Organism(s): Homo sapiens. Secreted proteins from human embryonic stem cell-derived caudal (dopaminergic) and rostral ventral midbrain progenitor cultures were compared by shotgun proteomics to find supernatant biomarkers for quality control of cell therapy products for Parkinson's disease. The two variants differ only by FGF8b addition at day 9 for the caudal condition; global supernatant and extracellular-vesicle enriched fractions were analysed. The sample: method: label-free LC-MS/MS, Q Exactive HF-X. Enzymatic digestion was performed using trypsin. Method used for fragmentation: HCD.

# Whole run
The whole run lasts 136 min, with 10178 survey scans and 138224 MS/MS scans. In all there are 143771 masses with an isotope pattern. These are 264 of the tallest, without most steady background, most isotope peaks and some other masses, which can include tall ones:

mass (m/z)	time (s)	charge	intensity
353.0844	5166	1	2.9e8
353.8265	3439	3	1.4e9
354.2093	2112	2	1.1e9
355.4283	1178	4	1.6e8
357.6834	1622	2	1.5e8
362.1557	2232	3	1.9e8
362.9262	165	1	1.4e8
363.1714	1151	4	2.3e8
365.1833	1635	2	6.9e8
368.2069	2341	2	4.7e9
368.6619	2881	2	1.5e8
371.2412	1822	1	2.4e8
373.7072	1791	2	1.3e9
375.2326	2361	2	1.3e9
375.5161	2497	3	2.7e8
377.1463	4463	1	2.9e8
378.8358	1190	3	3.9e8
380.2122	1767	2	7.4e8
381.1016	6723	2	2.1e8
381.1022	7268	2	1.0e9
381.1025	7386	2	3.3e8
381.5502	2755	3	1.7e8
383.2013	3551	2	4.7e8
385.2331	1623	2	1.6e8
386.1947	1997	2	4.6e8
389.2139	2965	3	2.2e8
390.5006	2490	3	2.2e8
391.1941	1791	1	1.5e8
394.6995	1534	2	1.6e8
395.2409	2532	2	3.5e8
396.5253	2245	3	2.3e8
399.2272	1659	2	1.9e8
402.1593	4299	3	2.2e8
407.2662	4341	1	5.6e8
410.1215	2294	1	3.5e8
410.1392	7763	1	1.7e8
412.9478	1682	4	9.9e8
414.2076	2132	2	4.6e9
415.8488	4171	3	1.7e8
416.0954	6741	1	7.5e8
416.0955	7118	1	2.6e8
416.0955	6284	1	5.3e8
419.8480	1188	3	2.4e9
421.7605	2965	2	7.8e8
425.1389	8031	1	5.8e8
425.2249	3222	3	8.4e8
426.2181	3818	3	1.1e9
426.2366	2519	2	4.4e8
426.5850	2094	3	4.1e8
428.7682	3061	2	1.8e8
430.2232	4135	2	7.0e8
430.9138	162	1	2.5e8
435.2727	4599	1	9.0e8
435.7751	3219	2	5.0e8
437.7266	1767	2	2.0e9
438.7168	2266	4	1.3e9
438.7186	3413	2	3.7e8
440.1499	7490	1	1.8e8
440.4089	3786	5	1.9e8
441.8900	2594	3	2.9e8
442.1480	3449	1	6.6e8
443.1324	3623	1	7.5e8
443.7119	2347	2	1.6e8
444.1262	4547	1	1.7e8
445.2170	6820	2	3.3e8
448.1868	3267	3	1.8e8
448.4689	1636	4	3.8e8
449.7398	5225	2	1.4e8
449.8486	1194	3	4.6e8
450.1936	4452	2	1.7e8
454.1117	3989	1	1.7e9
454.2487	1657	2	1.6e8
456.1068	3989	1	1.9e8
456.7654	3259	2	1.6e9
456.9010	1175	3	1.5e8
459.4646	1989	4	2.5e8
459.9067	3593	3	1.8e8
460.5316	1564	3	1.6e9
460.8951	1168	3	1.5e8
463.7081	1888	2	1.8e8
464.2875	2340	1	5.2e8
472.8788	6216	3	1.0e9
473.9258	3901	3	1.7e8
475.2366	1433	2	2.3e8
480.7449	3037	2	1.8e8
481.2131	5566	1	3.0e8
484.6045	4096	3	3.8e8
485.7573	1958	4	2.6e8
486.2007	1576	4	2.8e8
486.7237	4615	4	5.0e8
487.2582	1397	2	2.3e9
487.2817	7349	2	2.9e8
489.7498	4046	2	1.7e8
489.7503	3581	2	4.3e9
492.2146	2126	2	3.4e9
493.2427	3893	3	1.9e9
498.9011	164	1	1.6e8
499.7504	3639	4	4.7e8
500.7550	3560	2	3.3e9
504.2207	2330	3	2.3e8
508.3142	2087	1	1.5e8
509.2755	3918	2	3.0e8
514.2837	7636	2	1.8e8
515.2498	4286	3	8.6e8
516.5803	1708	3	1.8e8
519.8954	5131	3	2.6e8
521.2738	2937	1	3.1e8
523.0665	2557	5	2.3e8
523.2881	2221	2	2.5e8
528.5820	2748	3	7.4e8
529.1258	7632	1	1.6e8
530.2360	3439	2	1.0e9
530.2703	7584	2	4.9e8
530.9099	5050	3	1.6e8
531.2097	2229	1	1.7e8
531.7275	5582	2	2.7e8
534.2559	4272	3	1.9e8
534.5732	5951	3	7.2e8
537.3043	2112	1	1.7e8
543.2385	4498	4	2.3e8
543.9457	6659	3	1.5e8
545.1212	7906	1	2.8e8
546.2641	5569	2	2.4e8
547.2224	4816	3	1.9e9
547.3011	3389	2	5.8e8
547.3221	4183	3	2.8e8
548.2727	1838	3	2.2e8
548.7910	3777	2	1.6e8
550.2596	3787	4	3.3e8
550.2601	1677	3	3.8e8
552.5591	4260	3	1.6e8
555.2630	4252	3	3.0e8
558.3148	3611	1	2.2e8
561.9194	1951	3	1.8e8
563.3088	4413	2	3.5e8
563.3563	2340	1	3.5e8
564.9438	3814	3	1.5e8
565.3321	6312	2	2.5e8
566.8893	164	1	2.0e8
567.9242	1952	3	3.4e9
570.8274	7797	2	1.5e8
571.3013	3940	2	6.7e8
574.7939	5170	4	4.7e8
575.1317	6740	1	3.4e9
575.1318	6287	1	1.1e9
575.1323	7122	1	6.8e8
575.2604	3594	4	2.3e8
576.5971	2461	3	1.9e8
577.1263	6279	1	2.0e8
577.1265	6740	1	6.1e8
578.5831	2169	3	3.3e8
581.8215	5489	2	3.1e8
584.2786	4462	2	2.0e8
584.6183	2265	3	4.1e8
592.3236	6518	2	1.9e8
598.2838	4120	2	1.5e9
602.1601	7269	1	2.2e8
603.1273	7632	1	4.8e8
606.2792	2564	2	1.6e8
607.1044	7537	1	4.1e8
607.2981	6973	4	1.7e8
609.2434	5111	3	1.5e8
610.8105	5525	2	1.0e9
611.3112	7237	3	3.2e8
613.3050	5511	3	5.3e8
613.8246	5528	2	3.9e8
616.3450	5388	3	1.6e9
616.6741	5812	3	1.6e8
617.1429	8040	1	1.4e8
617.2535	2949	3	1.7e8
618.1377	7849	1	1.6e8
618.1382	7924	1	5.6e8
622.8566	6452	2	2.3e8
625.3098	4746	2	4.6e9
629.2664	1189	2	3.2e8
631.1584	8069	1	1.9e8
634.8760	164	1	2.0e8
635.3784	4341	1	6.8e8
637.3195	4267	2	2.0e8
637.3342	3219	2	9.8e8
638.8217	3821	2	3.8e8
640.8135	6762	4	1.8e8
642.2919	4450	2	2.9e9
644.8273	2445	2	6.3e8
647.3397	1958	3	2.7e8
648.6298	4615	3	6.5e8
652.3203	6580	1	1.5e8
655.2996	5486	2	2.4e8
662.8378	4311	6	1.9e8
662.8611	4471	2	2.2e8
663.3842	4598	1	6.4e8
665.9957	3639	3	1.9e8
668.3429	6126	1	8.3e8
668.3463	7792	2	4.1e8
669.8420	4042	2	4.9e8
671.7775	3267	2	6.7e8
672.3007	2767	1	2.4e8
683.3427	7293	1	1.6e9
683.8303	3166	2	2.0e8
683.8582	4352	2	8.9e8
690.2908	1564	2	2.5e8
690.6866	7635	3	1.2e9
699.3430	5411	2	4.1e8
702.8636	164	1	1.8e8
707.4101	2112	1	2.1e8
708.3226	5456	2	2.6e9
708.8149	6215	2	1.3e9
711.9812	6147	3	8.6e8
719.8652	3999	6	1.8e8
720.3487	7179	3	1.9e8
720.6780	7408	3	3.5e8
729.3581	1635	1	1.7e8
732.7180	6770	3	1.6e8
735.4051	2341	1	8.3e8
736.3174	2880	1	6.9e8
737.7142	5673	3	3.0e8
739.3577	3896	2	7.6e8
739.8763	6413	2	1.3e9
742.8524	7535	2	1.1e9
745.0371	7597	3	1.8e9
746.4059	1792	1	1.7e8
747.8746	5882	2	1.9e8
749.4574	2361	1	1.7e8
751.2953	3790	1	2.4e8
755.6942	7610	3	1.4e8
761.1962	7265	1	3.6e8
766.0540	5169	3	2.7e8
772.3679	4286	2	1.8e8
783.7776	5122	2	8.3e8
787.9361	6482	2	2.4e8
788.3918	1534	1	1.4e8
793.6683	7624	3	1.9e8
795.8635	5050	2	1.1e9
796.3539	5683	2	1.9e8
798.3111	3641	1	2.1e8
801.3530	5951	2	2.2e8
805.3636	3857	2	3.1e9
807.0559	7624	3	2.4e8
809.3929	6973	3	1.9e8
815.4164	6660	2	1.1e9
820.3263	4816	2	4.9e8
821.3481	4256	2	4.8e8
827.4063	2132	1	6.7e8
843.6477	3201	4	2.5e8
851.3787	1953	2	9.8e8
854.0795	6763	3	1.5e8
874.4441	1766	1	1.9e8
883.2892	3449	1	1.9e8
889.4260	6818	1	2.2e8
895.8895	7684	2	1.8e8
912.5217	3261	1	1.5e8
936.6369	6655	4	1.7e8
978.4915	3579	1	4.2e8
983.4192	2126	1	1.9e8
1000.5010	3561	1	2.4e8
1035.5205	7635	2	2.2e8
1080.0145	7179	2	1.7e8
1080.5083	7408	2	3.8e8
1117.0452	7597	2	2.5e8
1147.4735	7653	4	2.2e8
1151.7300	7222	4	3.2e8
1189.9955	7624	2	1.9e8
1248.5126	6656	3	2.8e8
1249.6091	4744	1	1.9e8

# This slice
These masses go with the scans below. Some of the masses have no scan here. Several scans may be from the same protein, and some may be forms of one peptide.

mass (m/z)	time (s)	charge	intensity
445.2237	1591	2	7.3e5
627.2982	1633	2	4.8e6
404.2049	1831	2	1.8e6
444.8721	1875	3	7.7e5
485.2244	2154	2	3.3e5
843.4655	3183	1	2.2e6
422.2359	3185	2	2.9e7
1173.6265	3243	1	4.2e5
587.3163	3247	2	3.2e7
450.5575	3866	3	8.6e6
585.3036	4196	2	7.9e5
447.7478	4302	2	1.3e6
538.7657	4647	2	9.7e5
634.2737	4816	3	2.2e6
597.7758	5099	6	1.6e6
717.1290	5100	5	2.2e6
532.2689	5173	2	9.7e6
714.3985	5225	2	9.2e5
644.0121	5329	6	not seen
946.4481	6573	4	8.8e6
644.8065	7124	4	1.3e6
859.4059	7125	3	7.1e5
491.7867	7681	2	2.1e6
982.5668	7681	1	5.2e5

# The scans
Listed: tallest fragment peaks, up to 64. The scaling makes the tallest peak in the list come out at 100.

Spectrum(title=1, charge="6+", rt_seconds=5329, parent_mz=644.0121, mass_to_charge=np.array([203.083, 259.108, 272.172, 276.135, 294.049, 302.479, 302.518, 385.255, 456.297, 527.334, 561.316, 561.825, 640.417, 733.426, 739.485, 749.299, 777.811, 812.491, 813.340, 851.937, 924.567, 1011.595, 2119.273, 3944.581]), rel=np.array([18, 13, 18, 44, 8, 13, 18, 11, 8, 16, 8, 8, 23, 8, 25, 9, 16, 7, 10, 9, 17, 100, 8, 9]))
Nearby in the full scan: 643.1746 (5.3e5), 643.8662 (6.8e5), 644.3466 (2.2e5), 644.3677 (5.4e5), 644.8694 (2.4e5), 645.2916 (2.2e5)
Peaks accounted for:
272.172	y2 +PR
385.255	y3 +L
456.297	y4 +A
527.334	y5 +A
640.417	y6 +L
739.485	y7 +V
924.567	y9 +GQ
1011.595	y10 +S
276.135	b2 +M[Oxidation]K
561.316	y11-H2O(2+)
561.825	y11-NH3(2+)
259.108	b2-NH3
Match: M[Oxidation]KLC[Carbamidomethyl]SLAVLVPIVLFC[Carbamidomethyl]EQ[Deamidated]HVFAFQSGQVLAALPR - 30%; else M[Oxidation]KLC[Carbamidomethyl]SLAVLVPIVLFC[Carbamidomethyl]EQHVFAFQSGQVLAALPR selected as M+1 - 30%; else M[Oxidation]KLC[Carbamidomethyl]SLAVLVPIVLFC[Carbamidomethyl]EQHVFAFQ[Deamidated]SGQVLAALPR - 20%; else something else - 20%
Source protein: Carboxypeptidase B2 (CPB2, Q96IY4)

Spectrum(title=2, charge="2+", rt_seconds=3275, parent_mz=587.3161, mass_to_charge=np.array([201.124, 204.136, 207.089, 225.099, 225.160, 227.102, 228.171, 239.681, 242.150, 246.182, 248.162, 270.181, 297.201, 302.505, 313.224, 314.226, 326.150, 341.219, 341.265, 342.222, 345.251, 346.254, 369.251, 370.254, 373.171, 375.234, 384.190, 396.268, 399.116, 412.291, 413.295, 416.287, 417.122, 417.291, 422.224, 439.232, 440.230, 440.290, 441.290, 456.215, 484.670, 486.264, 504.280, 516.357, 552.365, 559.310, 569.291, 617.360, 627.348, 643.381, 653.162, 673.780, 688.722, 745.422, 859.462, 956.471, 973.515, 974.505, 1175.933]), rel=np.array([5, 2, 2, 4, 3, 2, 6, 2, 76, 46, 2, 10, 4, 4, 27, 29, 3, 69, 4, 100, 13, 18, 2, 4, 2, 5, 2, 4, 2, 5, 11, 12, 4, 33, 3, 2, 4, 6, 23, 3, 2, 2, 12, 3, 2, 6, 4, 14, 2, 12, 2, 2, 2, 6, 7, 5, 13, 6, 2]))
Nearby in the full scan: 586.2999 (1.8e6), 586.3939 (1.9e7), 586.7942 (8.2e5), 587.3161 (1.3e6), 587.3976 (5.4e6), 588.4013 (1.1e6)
Peaks accounted for:
375.234	y3 +SIR
504.280	y4 +E
617.360	y5 +I
745.422	y6 +Q
859.462	y7 +N
973.515	y8 +N
201.124	b2 +SL
486.264	y4-H2O
956.471	y8-NH3
Match: SLNNQIESIR - 90%
Source protein: Collagen alpha-1(II) chain (COL2A1, P02458)

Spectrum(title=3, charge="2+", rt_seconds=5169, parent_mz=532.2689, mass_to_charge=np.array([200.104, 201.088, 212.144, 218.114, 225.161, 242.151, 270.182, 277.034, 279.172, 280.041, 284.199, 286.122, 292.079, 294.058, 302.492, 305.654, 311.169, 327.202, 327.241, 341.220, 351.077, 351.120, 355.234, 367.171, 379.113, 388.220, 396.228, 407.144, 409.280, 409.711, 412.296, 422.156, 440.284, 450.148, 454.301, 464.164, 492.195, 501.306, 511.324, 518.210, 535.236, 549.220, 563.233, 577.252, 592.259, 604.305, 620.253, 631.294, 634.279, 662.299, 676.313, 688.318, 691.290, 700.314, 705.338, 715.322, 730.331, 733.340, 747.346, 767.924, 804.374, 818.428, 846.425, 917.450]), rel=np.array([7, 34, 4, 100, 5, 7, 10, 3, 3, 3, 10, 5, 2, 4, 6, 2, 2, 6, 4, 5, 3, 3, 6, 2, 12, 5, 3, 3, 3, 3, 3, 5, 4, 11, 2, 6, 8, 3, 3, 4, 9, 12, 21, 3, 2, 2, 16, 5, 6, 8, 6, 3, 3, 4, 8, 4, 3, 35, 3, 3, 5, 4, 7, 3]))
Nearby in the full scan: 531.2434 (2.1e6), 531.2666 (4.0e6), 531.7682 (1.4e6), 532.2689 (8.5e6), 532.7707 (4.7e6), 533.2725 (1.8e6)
Peaks accounted for:
218.114	y2 +AQ
388.220	y4 +GI
501.306	y5 +I
407.144	b3 +LAC[Cysteinyl]
464.164	b4 +G
563.233	b5 +V
676.313	b6 +I
733.340	b7 +G
846.425	b8 +I
917.450	b9 +A
200.104	y2-H2O
201.088	y2-NH3
715.322	b7-H2O
535.236	a5
818.428	a8
242.151	internal GIA
270.182	internal GVI
280.041	internal C[Cysteinyl]G
284.199	internal IGI
294.058	internal AC[Cysteinyl]
327.202	internal GVIG
351.077	internal AC[Cysteinyl]G
355.234	internal IGIA
379.113	internal C[Cysteinyl]GV
450.148	internal AC[Cysteinyl]GV
492.195	internal C[Cysteinyl]GVI
Match: LAC[Cysteinyl]GVIGIAQ - 85%; else something else - 15%
Source protein: Superoxide dismutase [Cu-Zn] (SOD1, P00441)

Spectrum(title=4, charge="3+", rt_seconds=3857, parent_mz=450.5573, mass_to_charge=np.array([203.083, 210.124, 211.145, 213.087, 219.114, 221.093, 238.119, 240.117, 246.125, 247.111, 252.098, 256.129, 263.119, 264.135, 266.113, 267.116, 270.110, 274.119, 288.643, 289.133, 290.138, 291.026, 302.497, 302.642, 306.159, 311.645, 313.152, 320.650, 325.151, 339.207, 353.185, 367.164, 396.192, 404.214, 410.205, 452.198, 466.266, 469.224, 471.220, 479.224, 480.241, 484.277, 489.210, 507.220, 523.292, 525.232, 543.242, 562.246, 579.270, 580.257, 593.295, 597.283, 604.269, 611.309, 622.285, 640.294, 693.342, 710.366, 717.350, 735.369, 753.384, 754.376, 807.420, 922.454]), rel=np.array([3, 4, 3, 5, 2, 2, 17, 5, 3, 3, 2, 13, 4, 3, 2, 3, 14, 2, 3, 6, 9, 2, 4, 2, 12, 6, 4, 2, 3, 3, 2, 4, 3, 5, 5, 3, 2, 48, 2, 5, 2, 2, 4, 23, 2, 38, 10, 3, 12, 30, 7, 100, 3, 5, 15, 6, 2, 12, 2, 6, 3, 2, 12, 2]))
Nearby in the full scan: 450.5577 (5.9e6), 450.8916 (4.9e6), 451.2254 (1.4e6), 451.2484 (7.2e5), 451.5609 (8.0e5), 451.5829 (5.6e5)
Peaks accounted for:
306.159	y2 +MR
469.224	y3 +Y
597.283	y4 +Q
710.366	y5 +L
807.420	y6 +P
404.214	y6(2+)
922.454	y7 +D
543.242	b5
640.294	b6 +P
320.650	b6(2+)
753.384	b7 +L
289.133	y2-NH3
452.198	y3-NH3
580.257	y4-NH3
693.342	y5-NH3
410.205	b4-H2O
525.232	b5-H2O
263.119	b5-H2O(2+)
622.285	b6-H2O
311.645	b6-H2O(2+)
735.369	b7-H2O
579.270	b10-H2O(2+)
211.145	internal PL
213.087	internal DP
Match: EKGP[Oxidation]DPLQYMR - 25%; else something else - 75%
Source protein: Collagen alpha-1(II) chain (COL2A1, P02458), if the peptide is right

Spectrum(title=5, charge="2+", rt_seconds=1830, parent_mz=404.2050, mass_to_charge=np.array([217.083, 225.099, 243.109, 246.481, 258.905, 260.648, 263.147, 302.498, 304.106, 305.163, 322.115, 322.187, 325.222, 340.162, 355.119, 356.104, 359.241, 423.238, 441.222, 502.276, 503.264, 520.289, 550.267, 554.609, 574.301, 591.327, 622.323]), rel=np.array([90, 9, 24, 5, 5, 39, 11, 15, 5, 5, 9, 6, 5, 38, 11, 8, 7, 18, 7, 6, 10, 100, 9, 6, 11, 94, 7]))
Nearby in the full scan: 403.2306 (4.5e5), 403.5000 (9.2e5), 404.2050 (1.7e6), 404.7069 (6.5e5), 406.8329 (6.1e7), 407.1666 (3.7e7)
Peaks accounted for:
322.187	y2 +FR
423.238	y3 +T
520.289	y4 +P
260.648	y4(2+)
591.327	y5 +A
217.083	b2 +SE
305.163	y2-NH3
502.276	y4-H2O
503.264	y4-NH3
574.301	y5-NH3
Match: SEAPTFR - 98%
Source protein: A disintegrin and metalloproteinase with thrombospondin motifs 12 (ADAMTS12, P58397)

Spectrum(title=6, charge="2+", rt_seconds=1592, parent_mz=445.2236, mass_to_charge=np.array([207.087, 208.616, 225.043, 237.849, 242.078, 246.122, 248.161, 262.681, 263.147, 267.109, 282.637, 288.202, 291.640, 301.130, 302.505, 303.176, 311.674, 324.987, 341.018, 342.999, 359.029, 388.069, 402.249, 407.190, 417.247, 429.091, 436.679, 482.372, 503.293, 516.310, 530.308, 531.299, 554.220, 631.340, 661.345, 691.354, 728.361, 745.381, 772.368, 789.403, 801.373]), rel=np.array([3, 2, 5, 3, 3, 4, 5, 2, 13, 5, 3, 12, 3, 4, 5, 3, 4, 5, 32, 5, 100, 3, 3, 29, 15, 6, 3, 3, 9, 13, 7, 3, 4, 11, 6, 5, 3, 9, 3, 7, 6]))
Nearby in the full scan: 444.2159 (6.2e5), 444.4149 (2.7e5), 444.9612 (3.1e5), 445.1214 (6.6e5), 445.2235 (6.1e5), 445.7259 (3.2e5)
Peaks accounted for:
288.202	y2 +IR
417.247	y3 +E
516.310	y4 +V
631.340	y5 +D
745.381	y6 +N
728.361	y6-NH3
242.078	b3-NH3
Match: GSNDVEIR - 99%
Source protein: Collagen alpha-1(II) chain (COL2A1, P02458)

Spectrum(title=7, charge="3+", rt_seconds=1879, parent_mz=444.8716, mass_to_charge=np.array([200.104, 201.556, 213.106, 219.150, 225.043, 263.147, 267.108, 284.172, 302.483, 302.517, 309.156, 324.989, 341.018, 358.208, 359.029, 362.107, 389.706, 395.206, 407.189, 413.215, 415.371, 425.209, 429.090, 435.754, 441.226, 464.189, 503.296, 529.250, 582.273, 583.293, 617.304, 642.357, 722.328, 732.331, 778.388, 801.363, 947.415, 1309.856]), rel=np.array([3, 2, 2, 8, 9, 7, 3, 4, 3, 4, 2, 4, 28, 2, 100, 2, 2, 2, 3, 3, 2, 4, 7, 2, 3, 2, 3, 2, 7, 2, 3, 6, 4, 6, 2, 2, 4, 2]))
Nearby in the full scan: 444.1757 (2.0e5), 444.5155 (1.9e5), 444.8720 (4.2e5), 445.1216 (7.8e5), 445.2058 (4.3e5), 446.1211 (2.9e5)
Peaks accounted for:
284.172	y2 +HK
413.215	y3 +E
617.304	y5 +GF
309.156	y5(2+)
732.331	y6 +D
947.415	y8 +SQ
395.206	y3-H2O
Match: WAQSQDGFEHK - 90%
Source protein: Beta-galactoside alpha-2,6-sialyltransferase 2 (ST6GAL2, Q96JF0)

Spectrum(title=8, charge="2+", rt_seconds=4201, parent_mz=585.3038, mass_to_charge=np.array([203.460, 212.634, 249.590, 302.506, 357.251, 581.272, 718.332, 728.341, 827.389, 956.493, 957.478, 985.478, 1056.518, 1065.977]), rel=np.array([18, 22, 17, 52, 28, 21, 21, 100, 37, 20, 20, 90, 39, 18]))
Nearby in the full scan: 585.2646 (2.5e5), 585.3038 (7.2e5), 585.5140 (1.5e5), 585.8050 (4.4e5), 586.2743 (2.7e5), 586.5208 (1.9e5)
Peaks accounted for:
581.272	y4
728.341	y5 +F
985.478	y8 +GTV
1056.518	y9 +A
Match: LAGTVFQYDR - 99%
Source protein: A disintegrin and metalloproteinase with thrombospondin motifs 12 (ADAMTS12, P58397)

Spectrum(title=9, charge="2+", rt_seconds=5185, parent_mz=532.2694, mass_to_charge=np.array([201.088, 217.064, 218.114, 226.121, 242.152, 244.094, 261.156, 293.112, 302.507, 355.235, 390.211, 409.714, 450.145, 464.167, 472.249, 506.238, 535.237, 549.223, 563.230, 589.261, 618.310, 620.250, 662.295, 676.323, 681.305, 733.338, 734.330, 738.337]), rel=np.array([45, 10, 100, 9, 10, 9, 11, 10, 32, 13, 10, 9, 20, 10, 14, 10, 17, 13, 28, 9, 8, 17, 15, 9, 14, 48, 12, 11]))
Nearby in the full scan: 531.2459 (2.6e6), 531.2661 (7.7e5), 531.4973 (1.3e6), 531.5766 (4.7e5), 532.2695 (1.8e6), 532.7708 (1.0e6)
Same precursor as scan 3 and at about the same time. Shared peaks include that scan's b4, b5, b6, b7 and y2.
Peaks accounted for:
218.114	y2 +AQ
464.167	b4
563.230	b5 +V
676.323	b6 +I
733.338	b7 +G
201.088	y2-NH3
535.237	a5
242.152	internal GIA
355.235	internal IGIA
Match: LAC[Cysteinyl]GVIGIAQ - 85%; else something else - 15%
Source protein: Superoxide dismutase [Cu-Zn] (SOD1, P00441)

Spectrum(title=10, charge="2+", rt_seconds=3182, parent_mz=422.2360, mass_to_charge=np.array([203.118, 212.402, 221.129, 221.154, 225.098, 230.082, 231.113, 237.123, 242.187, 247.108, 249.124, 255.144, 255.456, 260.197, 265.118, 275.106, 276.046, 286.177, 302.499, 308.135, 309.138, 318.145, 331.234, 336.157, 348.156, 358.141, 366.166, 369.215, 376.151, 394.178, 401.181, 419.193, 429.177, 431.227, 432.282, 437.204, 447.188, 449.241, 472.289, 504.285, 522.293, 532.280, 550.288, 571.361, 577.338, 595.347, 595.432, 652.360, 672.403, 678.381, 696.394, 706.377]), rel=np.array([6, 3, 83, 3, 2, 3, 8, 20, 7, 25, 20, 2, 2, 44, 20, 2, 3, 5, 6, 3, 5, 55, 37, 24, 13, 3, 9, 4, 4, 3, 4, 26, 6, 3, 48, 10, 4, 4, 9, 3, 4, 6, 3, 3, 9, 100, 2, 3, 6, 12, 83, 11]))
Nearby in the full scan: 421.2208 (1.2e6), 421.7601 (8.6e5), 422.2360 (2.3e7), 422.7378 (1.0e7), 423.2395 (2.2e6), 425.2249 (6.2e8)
Peaks accounted for:
260.197	y2 +LK
331.234	y3 +A
432.282	y4 +T
595.347	y5 +Y
696.394	y6 +T
249.124	b2 +FT
242.187	y2-H2O
577.338	y5-H2O
678.381	y6-H2O
231.113	b2-H2O
394.178	b3-H2O
221.129	a2
237.123	internal TY-CO
247.108	internal TY-H2O
265.118	internal TY
286.177	internal TAL
318.145	internal YTA-H2O
336.157	internal YTA
348.156	internal TYT-H2O
366.166	internal TYT
437.204	internal TYTA
449.241	internal YTAL
Match: FTYTALK - 99%
Source protein: Collagen alpha-1(II) chain (COL2A1, P02458)

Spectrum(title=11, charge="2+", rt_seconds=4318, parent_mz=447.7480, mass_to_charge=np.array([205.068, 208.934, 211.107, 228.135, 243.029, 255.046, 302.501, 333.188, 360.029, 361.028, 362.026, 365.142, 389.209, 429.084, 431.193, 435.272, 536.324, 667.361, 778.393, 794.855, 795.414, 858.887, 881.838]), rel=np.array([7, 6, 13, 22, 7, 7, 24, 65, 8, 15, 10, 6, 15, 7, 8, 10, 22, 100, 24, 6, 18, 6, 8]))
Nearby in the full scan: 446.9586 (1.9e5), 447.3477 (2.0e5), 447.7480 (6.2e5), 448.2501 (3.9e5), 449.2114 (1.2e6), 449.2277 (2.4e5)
Peaks accounted for:
435.272	y3 +FLR
536.324	y4 +T
667.361	y5 +M
795.414	y6 +Q
228.135	b2 +VQ
778.393	y6-NH3
389.209	y6-H2O(2+)
211.107	b2-NH3
Match: VQMTFLR - 99%
Source protein: Collagen alpha-1(II) chain (COL2A1, P02458) (or a close relative)

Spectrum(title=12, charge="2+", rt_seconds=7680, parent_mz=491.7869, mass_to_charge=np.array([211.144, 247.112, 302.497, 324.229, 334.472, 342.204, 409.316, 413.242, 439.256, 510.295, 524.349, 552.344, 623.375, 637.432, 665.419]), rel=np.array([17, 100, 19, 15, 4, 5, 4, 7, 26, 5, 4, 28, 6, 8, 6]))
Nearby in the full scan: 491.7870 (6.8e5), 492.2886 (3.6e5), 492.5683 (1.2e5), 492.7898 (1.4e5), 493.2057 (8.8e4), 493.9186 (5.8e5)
Peaks accounted for:
247.112	y2 +PM
211.144	b2 +LP
324.229	b3 +I
552.344	b5 +ID
665.419	b6 +I
524.349	a5
637.432	a6
342.204	internal IID
413.242	internal IDIA
439.256	internal PIID
623.375	internal PIIDIA
Match: LPIIDIAPM - 99%
Source protein: Collagen alpha-1(II) chain (COL2A1, P02458)

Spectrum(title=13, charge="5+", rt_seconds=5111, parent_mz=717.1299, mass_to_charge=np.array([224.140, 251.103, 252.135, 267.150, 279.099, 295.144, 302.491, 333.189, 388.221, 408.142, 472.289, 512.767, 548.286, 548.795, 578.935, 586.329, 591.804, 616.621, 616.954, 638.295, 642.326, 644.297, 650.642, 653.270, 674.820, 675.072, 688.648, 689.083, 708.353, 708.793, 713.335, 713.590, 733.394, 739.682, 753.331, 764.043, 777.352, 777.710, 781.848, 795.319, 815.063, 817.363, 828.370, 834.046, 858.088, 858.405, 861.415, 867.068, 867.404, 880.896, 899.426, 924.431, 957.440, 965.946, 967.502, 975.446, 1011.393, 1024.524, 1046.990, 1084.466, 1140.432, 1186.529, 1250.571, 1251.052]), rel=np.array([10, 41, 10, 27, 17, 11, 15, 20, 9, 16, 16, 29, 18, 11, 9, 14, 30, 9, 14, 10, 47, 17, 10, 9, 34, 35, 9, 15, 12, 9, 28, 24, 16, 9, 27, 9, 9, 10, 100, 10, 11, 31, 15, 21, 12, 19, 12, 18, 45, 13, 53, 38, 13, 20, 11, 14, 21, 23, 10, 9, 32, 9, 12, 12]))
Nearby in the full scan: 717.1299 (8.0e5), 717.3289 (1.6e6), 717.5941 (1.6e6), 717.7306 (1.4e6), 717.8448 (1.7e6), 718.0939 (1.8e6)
Peaks accounted for:
472.289	y4
586.329	y5 +N
733.394	y6 +F
967.502	y8 +PH
1024.524	y9 +G
512.767	y9(2+)
548.286	y10(2+) +A
591.804	y11(2+) +S
642.326	y12(2+) +T
753.331	y13(2+) +C[Cysteinyl]
781.848	y14(2+) +G
817.363	y15(2+) +A
578.935	y16(3+) +T
616.954	y17(3+) +N
1084.466	y20(2+) +FGD
867.404	b16(2+)
924.431	b17(2+) +N
616.621	b17(3+)
858.405	b16-H2O(2+)
965.946	b18-H2O(2+)
Match: GLTEGLHGFHVHEFGDNTAGC[Cysteinyl]TSAGPHFNPLSR - 40%; else something else - 60%
Source protein: Superoxide dismutase [Cu-Zn] (SOD1, P00441), if the peptide is right

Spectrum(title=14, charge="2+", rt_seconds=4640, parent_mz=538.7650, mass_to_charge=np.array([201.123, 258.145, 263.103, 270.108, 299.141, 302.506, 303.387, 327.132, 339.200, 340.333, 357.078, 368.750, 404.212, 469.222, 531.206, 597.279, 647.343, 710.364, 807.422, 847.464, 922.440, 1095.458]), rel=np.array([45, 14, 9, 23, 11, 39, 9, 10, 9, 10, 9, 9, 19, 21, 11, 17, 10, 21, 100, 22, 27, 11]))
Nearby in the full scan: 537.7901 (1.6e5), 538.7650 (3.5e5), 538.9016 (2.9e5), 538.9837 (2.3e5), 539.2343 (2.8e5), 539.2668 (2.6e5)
Peaks accounted for:
469.222	y3 +YMR
597.279	y4 +Q
299.141	y4(2+)
710.364	y5 +L
807.422	y6 +P
404.212	y6(2+)
922.440	y7 +D
270.108	b3 +GPD
339.200	internal PLQ
Match: GPDPLQYMR - 99%
Source protein: Collagen alpha-1(II) chain (COL2A1, P02458)

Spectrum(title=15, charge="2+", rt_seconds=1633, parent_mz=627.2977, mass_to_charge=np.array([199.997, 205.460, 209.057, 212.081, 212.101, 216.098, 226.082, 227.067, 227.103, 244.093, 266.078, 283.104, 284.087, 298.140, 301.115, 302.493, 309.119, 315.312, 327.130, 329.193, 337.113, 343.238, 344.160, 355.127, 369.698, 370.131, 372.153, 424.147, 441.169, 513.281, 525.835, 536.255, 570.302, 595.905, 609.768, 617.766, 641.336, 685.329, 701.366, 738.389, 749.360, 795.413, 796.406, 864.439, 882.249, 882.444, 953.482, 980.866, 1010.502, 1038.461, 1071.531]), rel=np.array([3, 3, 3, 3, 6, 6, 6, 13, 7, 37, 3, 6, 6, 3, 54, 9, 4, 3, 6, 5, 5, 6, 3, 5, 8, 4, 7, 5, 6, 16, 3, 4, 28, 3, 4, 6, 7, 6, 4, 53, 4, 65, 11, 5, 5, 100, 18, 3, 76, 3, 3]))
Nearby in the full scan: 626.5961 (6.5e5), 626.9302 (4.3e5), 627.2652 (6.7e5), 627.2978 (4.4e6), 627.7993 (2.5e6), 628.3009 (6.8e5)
Peaks accounted for:
329.193	y3 +GPR
513.281	y5 +PS
570.302	y6 +G
641.336	y7 +A
738.389	y8 +P
369.698	y8(2+)
795.413	y9 +G
882.444	y10 +S
953.482	y11 +A
1010.502	y12 +G
244.093	b2 +DQ
301.115	b3 +G
372.153	b4 +A
864.439	y10-H2O
226.082	b2-H2O
227.067	b2-NH3
283.104	b3-H2O
284.087	b3-NH3
355.127	b4-NH3
441.169	b5-H2O
216.098	a2
Match: DQGASGPAGPSGPR - 99%
Source protein: Collagen alpha-1(II) chain (COL2A1, P02458)

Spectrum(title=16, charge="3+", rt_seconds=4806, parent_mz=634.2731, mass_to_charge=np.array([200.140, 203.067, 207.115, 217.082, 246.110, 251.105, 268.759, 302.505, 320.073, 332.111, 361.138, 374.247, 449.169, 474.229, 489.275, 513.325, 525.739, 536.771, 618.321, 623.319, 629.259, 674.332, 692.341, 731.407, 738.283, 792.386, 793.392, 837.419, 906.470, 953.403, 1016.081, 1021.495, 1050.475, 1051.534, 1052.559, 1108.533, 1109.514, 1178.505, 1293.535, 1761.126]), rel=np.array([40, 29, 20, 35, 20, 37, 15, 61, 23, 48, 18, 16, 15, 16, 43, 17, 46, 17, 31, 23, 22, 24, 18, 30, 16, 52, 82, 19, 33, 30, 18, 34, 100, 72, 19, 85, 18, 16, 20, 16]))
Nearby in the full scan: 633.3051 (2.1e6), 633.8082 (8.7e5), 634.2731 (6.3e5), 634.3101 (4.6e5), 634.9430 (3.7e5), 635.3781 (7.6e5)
Peaks accounted for:
489.275	y4
618.321	y5 +E
731.407	y6 +L
953.403	y7 +C[Cysteinyl]
1050.475	y8 +P
525.739	y8(2+)
1293.535	y10 +DQ
217.082	b2 +TD
332.111	b3 +D
Match: TDDYLDQPC[Cysteinyl]LETVNR - 90%
Source protein: Rab GDP dissociation inhibitor alpha (GDI1, P31150)

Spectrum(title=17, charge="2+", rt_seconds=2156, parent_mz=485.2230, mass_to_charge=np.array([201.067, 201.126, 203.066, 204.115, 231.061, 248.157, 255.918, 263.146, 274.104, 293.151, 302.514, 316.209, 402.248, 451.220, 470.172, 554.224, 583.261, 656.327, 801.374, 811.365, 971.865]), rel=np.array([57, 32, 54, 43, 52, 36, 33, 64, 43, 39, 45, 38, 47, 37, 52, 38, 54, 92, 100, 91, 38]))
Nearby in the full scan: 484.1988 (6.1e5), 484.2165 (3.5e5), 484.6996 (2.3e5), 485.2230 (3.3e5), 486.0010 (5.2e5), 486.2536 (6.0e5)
Peaks accounted for:
248.157	y2 +TK
470.172	y3 +C[Cysteinyl]
583.261	y4 +L
811.365	y6 +DL
274.104	b3 +SAD
Match: SADLLC[Cysteinyl]TK - 90%
Source protein: A disintegrin and metalloproteinase with thrombospondin motifs 12 (ADAMTS12, P58397)

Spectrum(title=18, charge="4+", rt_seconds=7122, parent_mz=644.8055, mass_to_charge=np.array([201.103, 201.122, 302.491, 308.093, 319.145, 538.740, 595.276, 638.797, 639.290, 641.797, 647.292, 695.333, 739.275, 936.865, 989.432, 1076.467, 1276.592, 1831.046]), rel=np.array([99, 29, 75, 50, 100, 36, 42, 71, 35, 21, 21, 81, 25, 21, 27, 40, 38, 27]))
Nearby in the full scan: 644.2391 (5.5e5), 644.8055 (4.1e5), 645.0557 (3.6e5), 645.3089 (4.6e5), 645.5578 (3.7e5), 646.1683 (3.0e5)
Peaks accounted for:
989.432	y8
1076.467	y9 +S
538.740	y9(2+)
595.276	y10(2+) +L
1276.592	y11 +S
638.797	y11(2+)
695.333	y12(2+) +I
201.122	internal SI
Match: DGVADVSIEDSVISLSGDHC[Cysteinyl]IIGR - 35%; else something else - 65%
Source protein: Superoxide dismutase [Cu-Zn] (SOD1, P00441), if the peptide is right

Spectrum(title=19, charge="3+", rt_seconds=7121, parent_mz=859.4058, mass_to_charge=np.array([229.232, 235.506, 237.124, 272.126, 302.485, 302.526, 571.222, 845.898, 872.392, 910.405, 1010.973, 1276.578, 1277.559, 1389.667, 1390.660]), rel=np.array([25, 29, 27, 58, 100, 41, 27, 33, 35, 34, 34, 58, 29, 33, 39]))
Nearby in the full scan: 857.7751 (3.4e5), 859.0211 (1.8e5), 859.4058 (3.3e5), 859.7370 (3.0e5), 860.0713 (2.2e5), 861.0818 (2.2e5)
Peaks accounted for:
1276.578	y11
1389.667	y12 +I
845.898	y15(2+) +DSV
910.405	y16(2+) +E
272.126	b3 +DGV
1390.660	y12 isotope
Match: DGVADVSIEDSVISLSGDHC[Cysteinyl]IIGR - 35%; else something else - 65%
Source protein: Superoxide dismutase [Cu-Zn] (SOD1, P00441), if the peptide is right

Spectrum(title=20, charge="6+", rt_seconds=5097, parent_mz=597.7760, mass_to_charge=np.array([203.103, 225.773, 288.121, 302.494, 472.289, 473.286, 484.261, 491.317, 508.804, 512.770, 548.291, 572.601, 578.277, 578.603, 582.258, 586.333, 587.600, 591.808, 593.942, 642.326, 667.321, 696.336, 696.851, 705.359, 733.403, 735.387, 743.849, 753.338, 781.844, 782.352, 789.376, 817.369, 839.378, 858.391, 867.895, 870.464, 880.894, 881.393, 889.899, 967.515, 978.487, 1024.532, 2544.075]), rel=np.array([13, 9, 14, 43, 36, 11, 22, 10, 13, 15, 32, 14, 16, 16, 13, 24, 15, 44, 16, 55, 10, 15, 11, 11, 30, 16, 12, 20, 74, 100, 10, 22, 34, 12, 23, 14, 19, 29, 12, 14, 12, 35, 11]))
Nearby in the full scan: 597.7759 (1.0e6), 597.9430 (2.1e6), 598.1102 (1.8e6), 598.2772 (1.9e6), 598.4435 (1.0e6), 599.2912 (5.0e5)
Peaks accounted for:
472.289	y4
586.333	y5 +N
733.403	y6 +F
870.464	y7 +H
967.515	y8 +P
484.261	y8(2+)
1024.532	y9 +G
512.770	y9(2+)
548.291	y10(2+) +A
591.808	y11(2+) +S
642.326	y12(2+) +T
753.338	y13(2+) +C[Cysteinyl]
781.844	y14(2+) +G
817.369	y15(2+) +A
867.895	y16(2+) +T
578.603	b16(3+)
858.391	b16-H2O(2+)
288.121	internal TEG
782.352	y14(2+) isotope
Match: GLTEGLHGFHVHEFGDNTAGC[Cysteinyl]TSAGPHFNPLSR - 40%; else something else - 60%
Source protein: Superoxide dismutase [Cu-Zn] (SOD1, P00441), if the peptide is right

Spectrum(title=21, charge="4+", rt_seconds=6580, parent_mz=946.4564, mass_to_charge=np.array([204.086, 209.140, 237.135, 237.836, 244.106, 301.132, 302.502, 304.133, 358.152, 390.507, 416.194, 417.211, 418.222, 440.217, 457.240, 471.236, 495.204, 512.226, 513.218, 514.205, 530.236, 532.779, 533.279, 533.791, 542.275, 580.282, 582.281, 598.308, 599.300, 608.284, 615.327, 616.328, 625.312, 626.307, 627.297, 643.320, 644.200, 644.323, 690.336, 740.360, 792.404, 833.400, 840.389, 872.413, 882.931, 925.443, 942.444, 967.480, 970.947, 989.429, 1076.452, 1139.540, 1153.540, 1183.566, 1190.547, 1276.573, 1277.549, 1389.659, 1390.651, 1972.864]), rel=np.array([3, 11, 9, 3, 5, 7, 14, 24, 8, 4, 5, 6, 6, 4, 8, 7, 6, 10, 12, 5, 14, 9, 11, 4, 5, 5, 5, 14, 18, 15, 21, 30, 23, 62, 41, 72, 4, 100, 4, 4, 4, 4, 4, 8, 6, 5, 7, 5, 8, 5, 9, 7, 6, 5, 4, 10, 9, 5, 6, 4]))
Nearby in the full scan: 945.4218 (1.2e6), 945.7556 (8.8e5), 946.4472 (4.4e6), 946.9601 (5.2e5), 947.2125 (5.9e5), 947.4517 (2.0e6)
Peaks accounted for:
989.429	y8
1076.452	y9 +S
1276.573	y11 +SL
1389.659	y12 +I
237.135	b2 +HV
792.404	b8
690.336	b14(2+)
1139.540	b23-NH3(2+)
209.140	a2
1390.651	y12 isotope
Match: HVGDLGNVTADKDGVADVSIEDSVISLSGDHC[Cysteinyl]IIGR - 35%; else something else - 65%
Source protein: Superoxide dismutase [Cu-Zn] (SOD1, P00441), if the peptide is right

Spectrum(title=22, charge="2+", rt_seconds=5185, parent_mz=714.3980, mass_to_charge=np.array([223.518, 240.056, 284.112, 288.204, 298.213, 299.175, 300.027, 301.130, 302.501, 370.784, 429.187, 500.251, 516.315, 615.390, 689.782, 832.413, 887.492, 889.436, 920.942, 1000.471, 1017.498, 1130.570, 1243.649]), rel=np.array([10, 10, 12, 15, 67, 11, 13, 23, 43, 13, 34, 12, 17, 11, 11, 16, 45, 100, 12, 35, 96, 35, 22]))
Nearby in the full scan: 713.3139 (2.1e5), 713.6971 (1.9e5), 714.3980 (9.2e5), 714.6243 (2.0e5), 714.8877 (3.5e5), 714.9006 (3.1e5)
Peaks accounted for:
288.204	y2 +IR
516.315	y4 +VE
832.413	y7 +SND
889.436	y8 +G
1017.498	y9 +Q
1130.570	y10 +I
1243.649	y11 +L
298.213	b3 +ALL
1000.471	y9-NH3
500.251	y9-H2O(2+)
Match: ALLIQGSNDVEIR - 99%
Source protein: Collagen alpha-1(II) chain (COL2A1, P02458)

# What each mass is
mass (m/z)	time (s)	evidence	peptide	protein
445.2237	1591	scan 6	GSNDVEIR	COL2A1
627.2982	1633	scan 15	DQGASGPAGPSGPR	COL2A1
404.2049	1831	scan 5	SEAPTFR	ADAMTS12
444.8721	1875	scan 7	WAQSQDGFEHK	ST6GAL2
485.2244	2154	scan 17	SADLLC[Cysteinyl]TK	ADAMTS12
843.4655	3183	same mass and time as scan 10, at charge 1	FTYTALK	COL2A1
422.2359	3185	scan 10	FTYTALK	COL2A1
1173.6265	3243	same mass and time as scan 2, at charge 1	SLNNQIESIR	COL2A1
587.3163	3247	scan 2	SLNNQIESIR	COL2A1
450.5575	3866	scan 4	EKGP[Oxidation]DPLQYMR (only a guess)	COL2A1, if the peptide is right
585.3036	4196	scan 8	LAGTVFQYDR	ADAMTS12
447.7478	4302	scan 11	VQMTFLR	COL2A1 (or a close relative)
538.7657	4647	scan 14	GPDPLQYMR	COL2A1
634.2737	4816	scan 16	TDDYLDQPC[Cysteinyl]LETVNR	GDI1
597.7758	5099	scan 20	GLTEGLHGFHVHEFGDNTAGC[Cysteinyl]TSAGPHFNPLSR (only a guess)	SOD1, if the peptide is right
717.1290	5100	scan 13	GLTEGLHGFHVHEFGDNTAGC[Cysteinyl]TSAGPHFNPLSR (only a guess)	SOD1, if the peptide is right
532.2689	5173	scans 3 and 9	LAC[Cysteinyl]GVIGIAQ	SOD1
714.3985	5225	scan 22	ALLIQGSNDVEIR	COL2A1
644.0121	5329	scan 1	M[Oxidation]KLC[Carbamidomethyl]SLAVLVPIVLFC[Carbamidomethyl]EQ[Deamidated]HVFAFQSGQVLAALPR (uncertain)	CPB2
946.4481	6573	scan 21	HVGDLGNVTADKDGVADVSIEDSVISLSGDHC[Cysteinyl]IIGR (only a guess)	SOD1, if the peptide is right
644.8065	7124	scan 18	DGVADVSIEDSVISLSGDHC[Cysteinyl]IIGR (only a guess)	SOD1, if the peptide is right
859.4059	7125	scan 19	DGVADVSIEDSVISLSGDHC[Cysteinyl]IIGR (only a guess)	SOD1, if the peptide is right
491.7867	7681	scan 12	LPIIDIAPM	COL2A1
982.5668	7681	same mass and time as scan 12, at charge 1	LPIIDIAPM	COL2A1

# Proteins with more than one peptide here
- Scans 2, 6, 10, 11, 12, 14, 15 and 22: 8 peptides of Collagen alpha-1(II) chain (COL2A1, P02458). These scans cover residues 1150-1163, 1232-1240, 1261-1270, 1373-1379, 1410-1422, 1429-1435 and 1460-1468 of its 1487 residues. 1 of the peptides could also come from a close relative. Scan 4 may belong here too.
- Scans 5, 8 and 17: 3 peptides of A disintegrin and metalloproteinase with thrombospondin motifs 12 (ADAMTS12, P58397). These scans cover residues 598-604, 767-776 and 1534-1541 of its 1594 residues.